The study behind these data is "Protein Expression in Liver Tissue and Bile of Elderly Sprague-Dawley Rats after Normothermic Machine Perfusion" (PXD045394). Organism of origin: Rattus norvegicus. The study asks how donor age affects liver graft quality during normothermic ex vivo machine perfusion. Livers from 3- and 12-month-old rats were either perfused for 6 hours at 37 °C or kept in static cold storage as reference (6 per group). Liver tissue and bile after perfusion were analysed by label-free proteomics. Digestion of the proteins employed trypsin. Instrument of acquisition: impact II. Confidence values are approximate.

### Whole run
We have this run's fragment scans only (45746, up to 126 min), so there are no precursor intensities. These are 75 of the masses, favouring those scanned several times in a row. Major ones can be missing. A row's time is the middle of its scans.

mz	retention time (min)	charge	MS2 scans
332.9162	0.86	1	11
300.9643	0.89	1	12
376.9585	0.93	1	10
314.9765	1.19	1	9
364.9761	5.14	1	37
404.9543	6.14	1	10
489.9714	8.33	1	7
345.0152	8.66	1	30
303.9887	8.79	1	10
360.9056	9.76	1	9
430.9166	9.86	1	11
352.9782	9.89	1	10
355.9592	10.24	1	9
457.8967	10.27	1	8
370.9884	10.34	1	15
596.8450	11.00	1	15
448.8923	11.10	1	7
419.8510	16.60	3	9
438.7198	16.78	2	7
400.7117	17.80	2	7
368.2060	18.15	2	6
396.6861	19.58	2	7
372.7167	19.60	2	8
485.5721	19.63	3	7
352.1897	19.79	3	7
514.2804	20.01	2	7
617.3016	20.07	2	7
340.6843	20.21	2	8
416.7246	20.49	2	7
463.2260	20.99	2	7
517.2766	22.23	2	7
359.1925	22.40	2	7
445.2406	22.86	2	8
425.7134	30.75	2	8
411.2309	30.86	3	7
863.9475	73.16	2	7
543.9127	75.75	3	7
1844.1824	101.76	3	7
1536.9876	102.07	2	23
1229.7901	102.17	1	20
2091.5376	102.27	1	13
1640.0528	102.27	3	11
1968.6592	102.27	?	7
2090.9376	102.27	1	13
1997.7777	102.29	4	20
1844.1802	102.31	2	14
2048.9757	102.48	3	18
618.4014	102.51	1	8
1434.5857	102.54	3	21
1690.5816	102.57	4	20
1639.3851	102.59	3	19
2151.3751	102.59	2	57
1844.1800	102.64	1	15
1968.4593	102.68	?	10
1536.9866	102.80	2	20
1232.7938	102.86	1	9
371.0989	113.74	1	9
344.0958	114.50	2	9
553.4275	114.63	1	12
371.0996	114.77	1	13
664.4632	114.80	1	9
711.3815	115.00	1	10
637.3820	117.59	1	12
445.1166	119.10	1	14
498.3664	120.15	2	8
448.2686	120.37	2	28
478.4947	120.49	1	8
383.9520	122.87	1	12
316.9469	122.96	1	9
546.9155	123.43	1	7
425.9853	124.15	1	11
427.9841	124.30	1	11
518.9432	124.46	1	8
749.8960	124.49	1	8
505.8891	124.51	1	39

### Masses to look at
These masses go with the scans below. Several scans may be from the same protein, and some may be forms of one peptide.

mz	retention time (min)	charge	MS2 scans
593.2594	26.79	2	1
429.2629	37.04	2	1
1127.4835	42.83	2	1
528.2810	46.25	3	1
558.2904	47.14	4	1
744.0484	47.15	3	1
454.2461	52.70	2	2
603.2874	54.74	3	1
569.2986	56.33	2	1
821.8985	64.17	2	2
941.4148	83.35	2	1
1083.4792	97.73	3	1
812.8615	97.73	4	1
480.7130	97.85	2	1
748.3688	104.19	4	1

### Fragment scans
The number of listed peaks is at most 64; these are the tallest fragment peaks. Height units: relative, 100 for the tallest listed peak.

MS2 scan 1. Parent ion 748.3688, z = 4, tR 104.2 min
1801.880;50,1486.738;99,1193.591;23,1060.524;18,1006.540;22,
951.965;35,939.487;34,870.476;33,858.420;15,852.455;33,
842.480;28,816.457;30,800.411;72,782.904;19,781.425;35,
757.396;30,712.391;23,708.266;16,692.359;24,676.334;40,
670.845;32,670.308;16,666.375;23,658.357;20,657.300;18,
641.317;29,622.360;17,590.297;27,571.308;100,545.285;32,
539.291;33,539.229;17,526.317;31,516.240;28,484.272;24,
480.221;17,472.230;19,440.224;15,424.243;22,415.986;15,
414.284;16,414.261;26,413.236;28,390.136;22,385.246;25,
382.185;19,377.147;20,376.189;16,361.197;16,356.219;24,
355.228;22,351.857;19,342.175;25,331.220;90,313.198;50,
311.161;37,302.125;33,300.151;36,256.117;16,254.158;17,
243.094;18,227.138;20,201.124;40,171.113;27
Interpreted peaks: [(331.220, "y2 +RR"), (590.297, "y5 +SGD"), (816.457, "y7 +II"), (539.291, "y9 2+ +NF"), (1486.738, "y12 +FFD"), (800.411, "y13 2+ +I"), (1801.880, "y15 +SD"), (951.965, "y16 2+ +T"), (571.308, "b6"), (870.476, "b8 +LW"), (666.375, "b7-H2O"), (852.455, "b8-H2O"), (939.487, "b9-H2O"), (356.219, "internal LEL"), (377.147, "internal FDN"), (413.236, "internal IGLE"), (516.240, "internal ELWS")]
Sequence: SAIGLELWSMTSDIFFDNFIISGDRR [90%]
Source protein: Calnexin (Canx, P35565)

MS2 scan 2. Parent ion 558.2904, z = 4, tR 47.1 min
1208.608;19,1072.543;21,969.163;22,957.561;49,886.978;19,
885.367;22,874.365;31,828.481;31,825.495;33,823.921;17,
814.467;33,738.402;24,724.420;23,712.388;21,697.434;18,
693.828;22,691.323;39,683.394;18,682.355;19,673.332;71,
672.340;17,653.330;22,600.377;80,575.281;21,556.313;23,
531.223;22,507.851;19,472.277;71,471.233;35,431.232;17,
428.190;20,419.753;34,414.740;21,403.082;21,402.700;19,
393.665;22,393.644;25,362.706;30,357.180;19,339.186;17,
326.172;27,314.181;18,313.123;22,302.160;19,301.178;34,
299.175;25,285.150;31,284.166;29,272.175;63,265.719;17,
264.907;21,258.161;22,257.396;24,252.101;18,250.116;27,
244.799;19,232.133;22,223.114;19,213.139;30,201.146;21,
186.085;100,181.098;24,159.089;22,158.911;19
Interpreted peaks: [(472.277, "y4"), (600.377, "y5 +K"), (828.481, "y7 +PM"), (414.740, "y7 2+"), (1208.608, "y10 +HDQ"), (673.332, "y11 2+ +H"), (823.921, "y14 2+ +STI"), (682.355, "y17 3+ +VWL"), (186.085, "b2 +NA"), (285.150, "b3 +V"), (471.233, "b4 +W"), (653.330, "b6-H2O"), (326.172, "internal PLD"), (159.089, "W immonium")]
Sequence: NAVWLSTIHHDQPMKPLDK [99%]
Source protein: UDP-glucuronosyltransferase 2B17 (Ugt2b17, P08542)

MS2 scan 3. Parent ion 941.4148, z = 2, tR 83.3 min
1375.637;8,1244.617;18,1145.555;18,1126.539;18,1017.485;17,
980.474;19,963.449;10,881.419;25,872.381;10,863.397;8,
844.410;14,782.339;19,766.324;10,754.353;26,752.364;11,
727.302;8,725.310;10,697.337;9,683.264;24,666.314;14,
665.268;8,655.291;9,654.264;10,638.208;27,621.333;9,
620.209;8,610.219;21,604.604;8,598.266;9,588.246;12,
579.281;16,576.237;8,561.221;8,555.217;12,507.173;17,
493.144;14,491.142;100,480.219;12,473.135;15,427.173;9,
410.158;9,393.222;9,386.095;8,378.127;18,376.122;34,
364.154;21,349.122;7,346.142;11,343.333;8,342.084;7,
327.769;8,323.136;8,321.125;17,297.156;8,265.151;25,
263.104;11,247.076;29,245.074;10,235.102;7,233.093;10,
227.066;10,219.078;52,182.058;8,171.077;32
Interpreted peaks: [(265.151, "y2 +VF"), (1017.485, "y10"), (1145.555, "y11 +Q"), (1244.617, "y12 +V"), (247.076, "b2 +DM"), (376.122, "b3 +E"), (491.142, "b4 +D"), (638.208, "b5 +F"), (473.135, "b4-H2O"), (620.209, "b5-H2O"), (219.078, "a2"), (393.222, "internal HGVV")]
Sequence: DMEDFVQSSGEHGVVVF [90%]
Source protein: UDP-glucuronosyltransferase 2B17 (Ugt2b17, P08542)

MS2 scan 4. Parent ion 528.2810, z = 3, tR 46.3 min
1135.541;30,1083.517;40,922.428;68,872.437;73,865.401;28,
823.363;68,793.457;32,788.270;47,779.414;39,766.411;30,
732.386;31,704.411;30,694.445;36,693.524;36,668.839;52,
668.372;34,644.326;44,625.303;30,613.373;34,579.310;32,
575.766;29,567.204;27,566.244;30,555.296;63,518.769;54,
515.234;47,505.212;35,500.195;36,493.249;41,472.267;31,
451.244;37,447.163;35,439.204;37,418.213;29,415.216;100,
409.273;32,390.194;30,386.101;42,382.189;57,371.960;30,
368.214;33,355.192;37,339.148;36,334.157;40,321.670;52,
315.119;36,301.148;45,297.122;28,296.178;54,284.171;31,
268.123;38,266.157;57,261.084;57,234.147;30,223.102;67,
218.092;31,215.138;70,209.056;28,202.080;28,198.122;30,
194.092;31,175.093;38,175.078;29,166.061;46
Interpreted peaks: no assignments
Sequence: no reliable match

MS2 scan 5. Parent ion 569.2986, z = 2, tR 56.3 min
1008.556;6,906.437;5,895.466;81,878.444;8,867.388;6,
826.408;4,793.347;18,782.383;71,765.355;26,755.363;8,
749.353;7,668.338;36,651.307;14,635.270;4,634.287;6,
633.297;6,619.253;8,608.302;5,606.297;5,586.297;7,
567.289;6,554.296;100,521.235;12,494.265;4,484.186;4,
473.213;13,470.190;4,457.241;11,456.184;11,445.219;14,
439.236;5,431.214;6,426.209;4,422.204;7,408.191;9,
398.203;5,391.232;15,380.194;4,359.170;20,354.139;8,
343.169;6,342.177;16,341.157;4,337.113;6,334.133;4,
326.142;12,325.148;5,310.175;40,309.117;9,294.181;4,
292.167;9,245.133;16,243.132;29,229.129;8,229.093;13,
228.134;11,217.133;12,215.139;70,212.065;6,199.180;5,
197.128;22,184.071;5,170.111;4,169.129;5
Interpreted peaks: [(310.175, "y2 +YK"), (457.241, "y3 +F"), (554.296, "y4 +P"), (668.338, "y5 +N"), (782.383, "y6 +N"), (895.466, "y7 +I"), (1008.556, "y8 +I"), (243.132, "b2 +EI"), (292.167, "y2-H2O"), (439.236, "y3-H2O"), (651.307, "y5-NH3"), (765.355, "y6-NH3"), (878.444, "y7-NH3"), (215.139, "a2"), (228.134, "internal IN"), (229.093, "internal NN"), (326.142, "internal NNP"), (342.177, "internal INN"), (359.170, "internal NPF"), (408.191, "internal PFY"), (473.213, "internal NNPF")]
Sequence: EIINNPFYK [99%]
Source protein: UDP-glucuronosyltransferase 2B17 (Ugt2b17, P08542)

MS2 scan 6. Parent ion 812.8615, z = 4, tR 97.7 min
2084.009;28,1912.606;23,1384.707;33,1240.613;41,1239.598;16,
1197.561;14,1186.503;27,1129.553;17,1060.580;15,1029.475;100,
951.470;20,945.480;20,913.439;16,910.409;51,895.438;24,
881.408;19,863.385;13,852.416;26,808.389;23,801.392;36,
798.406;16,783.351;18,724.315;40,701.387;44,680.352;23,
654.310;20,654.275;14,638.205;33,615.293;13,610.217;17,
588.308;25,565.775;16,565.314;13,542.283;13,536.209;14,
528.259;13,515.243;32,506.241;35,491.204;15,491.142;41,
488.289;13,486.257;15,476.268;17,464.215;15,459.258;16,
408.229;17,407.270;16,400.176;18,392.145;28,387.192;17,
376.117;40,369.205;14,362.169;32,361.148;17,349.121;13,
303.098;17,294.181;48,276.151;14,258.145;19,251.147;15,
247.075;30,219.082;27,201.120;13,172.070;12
Compared with scan 3, the neutral mass is about 1366.60 Da heavier. The peaks in common include scan 3's b2, b3, b4 and b5.
Interpreted peaks: [(276.151, "y2 +EK"), (506.241, "y4 +TE"), (724.315, "y6 +SM"), (910.409, "y8 +VS"), (247.075, "b2 +DM"), (376.117, "b3 +E"), (491.142, "b4 +D"), (638.205, "b5 +F"), (258.145, "y2-H2O"), (387.192, "y3-H2O"), (219.082, "a2"), (610.217, "a5"), (362.169, "internal DFV"), (392.145, "internal EDF")]
Sequence: DMEDFVQSSGEHGVVVFSLGSMVSSMTEEK [90%]
Source protein: UDP-glucuronosyltransferase 2B17 (Ugt2b17, P08542)

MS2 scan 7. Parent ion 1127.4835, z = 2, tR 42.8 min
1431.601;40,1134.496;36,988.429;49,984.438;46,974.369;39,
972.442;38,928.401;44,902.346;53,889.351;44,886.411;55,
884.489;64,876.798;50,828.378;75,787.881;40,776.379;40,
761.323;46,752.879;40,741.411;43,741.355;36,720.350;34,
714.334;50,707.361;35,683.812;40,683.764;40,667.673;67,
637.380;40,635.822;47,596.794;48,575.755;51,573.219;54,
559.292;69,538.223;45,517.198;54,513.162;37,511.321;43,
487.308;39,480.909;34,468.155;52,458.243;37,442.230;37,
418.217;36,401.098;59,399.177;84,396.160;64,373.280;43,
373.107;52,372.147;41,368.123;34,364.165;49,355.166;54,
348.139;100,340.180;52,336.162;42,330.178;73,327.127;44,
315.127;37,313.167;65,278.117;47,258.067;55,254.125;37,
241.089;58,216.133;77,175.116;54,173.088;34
Interpreted peaks: [(175.116, "y1 +R"), (828.378, "y7"), (972.442, "y9 +GS"), (683.812, "y13 2+"), (315.127, "b3 +AEN"), (573.219, "b6 +NSG"), (173.088, "a2")]
Sequence: AENNSGVESSSGYGSPGPTWDR [60%]; alternatively another sequence or form [40%]
Source protein: ATP-dependent RNA helicase A (Dhx9, A0A8I6ABZ7), if the peptide is right

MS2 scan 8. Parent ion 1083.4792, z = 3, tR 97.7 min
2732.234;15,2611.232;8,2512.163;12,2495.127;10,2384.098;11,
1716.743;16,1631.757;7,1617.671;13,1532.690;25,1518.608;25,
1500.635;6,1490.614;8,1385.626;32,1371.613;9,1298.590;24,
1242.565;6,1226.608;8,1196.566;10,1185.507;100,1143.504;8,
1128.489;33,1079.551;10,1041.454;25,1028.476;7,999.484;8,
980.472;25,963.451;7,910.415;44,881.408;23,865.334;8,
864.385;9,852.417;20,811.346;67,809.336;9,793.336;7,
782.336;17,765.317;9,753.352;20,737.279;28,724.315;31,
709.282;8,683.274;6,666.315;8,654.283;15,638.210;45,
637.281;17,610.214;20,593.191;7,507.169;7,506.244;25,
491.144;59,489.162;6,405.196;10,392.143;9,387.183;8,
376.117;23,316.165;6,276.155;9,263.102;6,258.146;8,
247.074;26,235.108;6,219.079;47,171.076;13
The same neutral mass as scan 6, at another charge and at about the same time. Shared peaks include scan 6's b2, b3, b4, b5, y2, y4, y6 and y8.
Interpreted peaks: [(276.155, "y2 +EK"), (405.196, "y3 +E"), (506.244, "y4 +T"), (637.281, "y5 +M"), (724.315, "y6 +S"), (811.346, "y7 +S"), (910.415, "y8 +V"), (1041.454, "y9 +M"), (1128.489, "y10 +S"), (1185.507, "y11 +G"), (1298.590, "y12 +L"), (1385.626, "y13 +S"), (1532.690, "y14 +F"), (1631.757, "y15 +V"), (2384.098, "y23"), (2512.163, "y24 +Q"), (2611.232, "y25 +V"), (247.074, "b2 +DM"), (376.117, "b3 +E"), (491.144, "b4 +D"), (638.210, "b5 +F"), (737.279, "b6 +V"), (865.334, "b7 +Q"), (1518.608, "b14"), (1617.671, "b15 +V"), (809.336, "b15 2+"), (1716.743, "b16 +V"), (258.146, "y2-H2O"), (387.183, "y3-H2O"), (793.336, "y7-H2O"), (2495.127, "y24-NH3"), (219.079, "a2"), (610.214, "a5"), (709.282, "a6"), (1490.614, "a14"), (235.108, "internal FS"), (263.102, "internal DF"), (392.143, "internal EDF")]
Sequence: DMEDFVQSSGEHGVVVFSLGSMVSSMTEEK [99%]
Source protein: UDP-glucuronosyltransferase 2B17 (Ugt2b17, P08542)

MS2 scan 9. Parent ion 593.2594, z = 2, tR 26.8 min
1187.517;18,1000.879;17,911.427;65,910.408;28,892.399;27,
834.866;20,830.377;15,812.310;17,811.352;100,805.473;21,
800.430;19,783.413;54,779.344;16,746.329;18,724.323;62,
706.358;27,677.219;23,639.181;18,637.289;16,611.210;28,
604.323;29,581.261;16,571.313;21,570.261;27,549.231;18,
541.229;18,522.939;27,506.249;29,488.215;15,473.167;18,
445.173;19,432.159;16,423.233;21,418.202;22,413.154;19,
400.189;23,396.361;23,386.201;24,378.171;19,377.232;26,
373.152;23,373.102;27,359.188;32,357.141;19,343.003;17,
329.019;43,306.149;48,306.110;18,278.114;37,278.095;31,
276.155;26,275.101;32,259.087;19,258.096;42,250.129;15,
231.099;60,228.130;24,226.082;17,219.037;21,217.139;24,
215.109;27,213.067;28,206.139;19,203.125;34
Against scan 8, the neutral mass is about 2062.91 Da lighter. The peaks in common include scan 8's y2, y4, y5, y6, y7 and y8.
Interpreted peaks: [(276.155, "y2 +EK"), (506.249, "y4 +TE"), (637.289, "y5 +M"), (724.323, "y6 +S"), (811.352, "y7 +S"), (910.408, "y8 +V"), (549.231, "b6"), (892.399, "y8-H2O")]
Sequence: GSMVSSMTEEK [99%]
Source protein: UDP-glucuronosyltransferase 2B17 (Ugt2b17, P08542) (or a close relative)

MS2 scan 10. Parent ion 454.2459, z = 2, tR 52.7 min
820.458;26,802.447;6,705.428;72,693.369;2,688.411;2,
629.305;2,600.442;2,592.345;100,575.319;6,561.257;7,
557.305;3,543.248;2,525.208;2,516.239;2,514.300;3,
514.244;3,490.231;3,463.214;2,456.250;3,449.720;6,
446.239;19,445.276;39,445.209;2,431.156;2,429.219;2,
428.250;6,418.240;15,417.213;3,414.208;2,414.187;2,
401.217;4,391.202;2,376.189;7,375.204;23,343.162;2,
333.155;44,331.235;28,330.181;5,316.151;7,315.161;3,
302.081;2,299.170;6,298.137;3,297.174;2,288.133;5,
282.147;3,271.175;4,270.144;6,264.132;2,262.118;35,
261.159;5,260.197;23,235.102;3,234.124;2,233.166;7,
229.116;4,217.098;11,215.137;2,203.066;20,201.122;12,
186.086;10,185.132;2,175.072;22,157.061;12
Interpreted peaks: [(260.197, "y2 +LK"), (331.235, "y3 +A"), (445.276, "y4 +N"), (592.345, "y5 +F"), (705.428, "y6 +L"), (820.458, "y7 +D"), (203.066, "b2 +SD"), (316.151, "b3 +L"), (463.214, "b4 +F"), (428.250, "y4-NH3"), (575.319, "y5-NH3"), (802.447, "y7-H2O"), (298.137, "b3-H2O"), (445.209, "b4-H2O"), (175.072, "a2"), (186.086, "internal NA"), (201.122, "internal DL-CO"), (229.116, "internal DL"), (233.166, "internal LF-CO"), (234.124, "internal FN-CO"), (261.159, "internal LF"), (262.118, "internal FN"), (299.170, "internal NAL"), (333.155, "internal FNA"), (375.204, "internal LFN"), (376.189, "internal DLF"), (446.239, "internal LFNA"), (490.231, "internal DLFN")]
Sequence: SDLFNALK [99%]
Source protein: UDP-glucuronosyltransferase 2B17 (Ugt2b17, P08542) (or a close relative)

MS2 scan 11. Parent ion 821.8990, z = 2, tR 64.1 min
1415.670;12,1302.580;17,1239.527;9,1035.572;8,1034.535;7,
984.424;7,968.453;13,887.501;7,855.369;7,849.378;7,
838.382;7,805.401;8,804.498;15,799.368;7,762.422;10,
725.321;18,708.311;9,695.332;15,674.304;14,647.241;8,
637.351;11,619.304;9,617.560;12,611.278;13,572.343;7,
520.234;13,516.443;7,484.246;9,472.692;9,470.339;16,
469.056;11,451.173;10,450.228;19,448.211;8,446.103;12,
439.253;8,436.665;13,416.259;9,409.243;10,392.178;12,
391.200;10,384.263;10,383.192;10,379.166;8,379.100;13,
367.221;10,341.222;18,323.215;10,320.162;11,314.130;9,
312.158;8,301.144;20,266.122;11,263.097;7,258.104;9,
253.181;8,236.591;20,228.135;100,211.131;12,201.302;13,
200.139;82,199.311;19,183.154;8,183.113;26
Interpreted peaks: [(448.211, "y4"), (611.278, "y5 +Y"), (725.321, "y6 +N"), (838.382, "y7 +L"), (1302.580, "y11"), (1415.670, "y12 +I"), (228.135, "b2 +NL"), (341.222, "b3 +I"), (805.401, "b7"), (984.424, "y8-NH3"), (200.139, "a2"), (391.200, "internal YLN")]
Sequence: NLIATEYLNYEDGK [90%]
Source protein: Methionine--tRNA ligase, cytoplasmic (Mars1, D3Z941)

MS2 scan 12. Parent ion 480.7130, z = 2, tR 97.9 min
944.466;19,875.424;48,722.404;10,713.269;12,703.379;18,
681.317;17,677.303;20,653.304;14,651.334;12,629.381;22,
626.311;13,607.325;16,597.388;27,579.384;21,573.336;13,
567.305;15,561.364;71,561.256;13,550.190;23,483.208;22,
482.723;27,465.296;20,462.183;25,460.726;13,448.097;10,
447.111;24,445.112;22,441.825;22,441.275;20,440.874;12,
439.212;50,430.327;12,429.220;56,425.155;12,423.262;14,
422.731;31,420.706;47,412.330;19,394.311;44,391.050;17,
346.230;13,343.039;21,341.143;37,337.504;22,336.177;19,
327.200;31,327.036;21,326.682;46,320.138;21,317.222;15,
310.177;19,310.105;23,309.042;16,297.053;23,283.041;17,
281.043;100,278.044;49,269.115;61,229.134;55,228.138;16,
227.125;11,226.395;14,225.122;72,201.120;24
Interpreted peaks: [(677.303, "y7"), (341.143, "b4")]
Sequence: EGPGTGEEGK [60%]; alternatively another sequence or form [40%]
Source protein: Exocyst complex component 8 (Exoc8, O54924), if the peptide is right

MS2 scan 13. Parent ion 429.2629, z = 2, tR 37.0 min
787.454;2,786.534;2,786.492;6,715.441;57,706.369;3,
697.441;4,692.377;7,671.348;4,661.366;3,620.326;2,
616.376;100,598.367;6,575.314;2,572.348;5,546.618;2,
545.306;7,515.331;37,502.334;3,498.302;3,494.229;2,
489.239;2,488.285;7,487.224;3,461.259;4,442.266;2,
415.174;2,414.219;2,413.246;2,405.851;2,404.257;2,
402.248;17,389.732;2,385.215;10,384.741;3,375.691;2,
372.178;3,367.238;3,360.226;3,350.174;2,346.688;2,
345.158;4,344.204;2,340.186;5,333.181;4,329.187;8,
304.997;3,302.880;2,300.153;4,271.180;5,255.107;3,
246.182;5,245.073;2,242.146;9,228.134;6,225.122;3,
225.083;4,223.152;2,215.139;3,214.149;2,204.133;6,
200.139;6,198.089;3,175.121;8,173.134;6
Interpreted peaks: [(175.121, "y1 +R"), (402.248, "y3 +NI"), (515.331, "y4 +L"), (616.376, "y5 +T"), (715.441, "y6 +V"), (786.492, "y7 +A"), (242.146, "b3 +AAV"), (271.180, "y2-NH3"), (385.215, "y3-NH3"), (498.302, "y4-NH3"), (598.367, "y5-H2O"), (697.441, "y6-H2O"), (384.741, "y7-H2O 2+"), (200.139, "internal LN-CO"), (215.139, "internal TL"), (228.134, "internal LN"), (442.266, "internal TLNI")]
Sequence: AAVTLNIR [99%]
Source protein: UDP-glucuronosyltransferase 2B17 (Ugt2b17, P08542) (or a close relative)

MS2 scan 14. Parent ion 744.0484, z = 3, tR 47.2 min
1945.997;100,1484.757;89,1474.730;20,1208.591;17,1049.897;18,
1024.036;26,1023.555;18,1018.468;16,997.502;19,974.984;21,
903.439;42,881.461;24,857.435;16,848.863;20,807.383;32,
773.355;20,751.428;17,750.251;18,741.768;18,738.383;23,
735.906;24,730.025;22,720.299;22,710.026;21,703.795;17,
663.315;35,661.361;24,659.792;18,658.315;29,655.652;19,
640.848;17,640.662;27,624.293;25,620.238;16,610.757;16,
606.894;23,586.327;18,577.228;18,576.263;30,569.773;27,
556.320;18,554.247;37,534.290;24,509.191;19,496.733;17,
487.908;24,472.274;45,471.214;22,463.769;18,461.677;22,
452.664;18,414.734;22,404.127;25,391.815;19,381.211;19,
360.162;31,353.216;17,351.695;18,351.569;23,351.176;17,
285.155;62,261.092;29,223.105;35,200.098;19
The same neutral mass as scan 2, in a different charge state and at about the same time. The peaks in common include scan 2's b3, y4 and y7 2+.
Interpreted peaks: [(472.274, "y4"), (414.734, "y7 2+ +PMK"), (1945.997, "y16"), (285.155, "b3 +NAV"), (807.383, "b14-NH3 2+")]
Sequence: NAVWLSTIHHDQPMKPLDK [60%]; alternatively another sequence or form [40%]
Source protein: UDP-glucuronosyltransferase 2B17 (Ugt2b17, P08542), if the peptide is right

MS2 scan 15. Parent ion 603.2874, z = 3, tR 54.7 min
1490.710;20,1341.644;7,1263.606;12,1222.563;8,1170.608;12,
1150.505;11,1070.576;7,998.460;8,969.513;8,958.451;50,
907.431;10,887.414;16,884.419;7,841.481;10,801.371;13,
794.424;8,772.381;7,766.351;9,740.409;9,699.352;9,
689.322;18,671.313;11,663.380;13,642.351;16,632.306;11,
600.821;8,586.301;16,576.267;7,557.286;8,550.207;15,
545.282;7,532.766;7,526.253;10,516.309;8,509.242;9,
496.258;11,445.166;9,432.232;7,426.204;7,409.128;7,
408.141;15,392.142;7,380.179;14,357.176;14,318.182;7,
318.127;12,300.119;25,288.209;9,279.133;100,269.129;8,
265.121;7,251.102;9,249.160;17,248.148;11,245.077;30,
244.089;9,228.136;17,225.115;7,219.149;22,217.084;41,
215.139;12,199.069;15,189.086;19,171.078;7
Interpreted peaks: [(279.133, "y2 +PY"), (380.179, "y3 +T"), (907.431, "y7"), (1150.505, "y9 +DQ"), (1263.606, "y10 +L"), (632.306, "y10 2+"), (689.322, "y11 2+ +N"), (1490.710, "y12 +L"), (189.086, "b2 +TS"), (318.127, "b3 +E"), (509.242, "y8-H2O 2+"), (801.371, "y13-H2O 2+"), (171.078, "b2-H2O"), (300.119, "b3-H2O"), (357.176, "internal ELN")]
Sequence: TSELNLDQFHDKTPY [99%]
Source protein: Calnexin (Canx, P35565)

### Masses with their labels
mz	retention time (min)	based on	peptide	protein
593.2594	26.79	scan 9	GSMVSSMTEEK	Ugt2b17 (or a close relative)
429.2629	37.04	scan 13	AAVTLNIR	Ugt2b17 (or a close relative)
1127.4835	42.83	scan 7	AENNSGVESSSGYGSPGPTWDR (uncertain)	Dhx9, if the peptide is right
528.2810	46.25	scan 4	unknown	-
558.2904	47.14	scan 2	NAVWLSTIHHDQPMKPLDK	Ugt2b17
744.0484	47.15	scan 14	NAVWLSTIHHDQPMKPLDK (uncertain)	Ugt2b17, if the peptide is right
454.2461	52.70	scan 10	SDLFNALK	Ugt2b17 (or a close relative)
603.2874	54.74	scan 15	TSELNLDQFHDKTPY	Canx
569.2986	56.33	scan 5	EIINNPFYK	Ugt2b17
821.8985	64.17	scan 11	NLIATEYLNYEDGK	Mars1
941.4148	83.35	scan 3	DMEDFVQSSGEHGVVVF	Ugt2b17
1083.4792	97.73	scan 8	DMEDFVQSSGEHGVVVFSLGSMVSSMTEEK	Ugt2b17
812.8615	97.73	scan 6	DMEDFVQSSGEHGVVVFSLGSMVSSMTEEK	Ugt2b17
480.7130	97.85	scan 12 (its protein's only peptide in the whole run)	EGPGTGEEGK (uncertain)	Exoc8, if the peptide is right (rests on one peptide)
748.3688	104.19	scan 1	SAIGLELWSMTSDIFFDNFIISGDRR	Canx

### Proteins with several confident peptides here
- Scans 1 and 15: 2 peptides of Calnexin (Canx, P35565). These scans cover residues 172-186 and 421-446 of its 591 residues.
- Scans 2, 3, 5, 6, 8, 9, 10 and 13: 7 peptides of UDP-glucuronosyltransferase 2B17 (Ugt2b17, P08542). These scans cover residues 292-321, 412-419, 424-440 and 442-460 of its 530 residues. 3 of the peptides could also come from a close relative. Scan 14 may belong here too.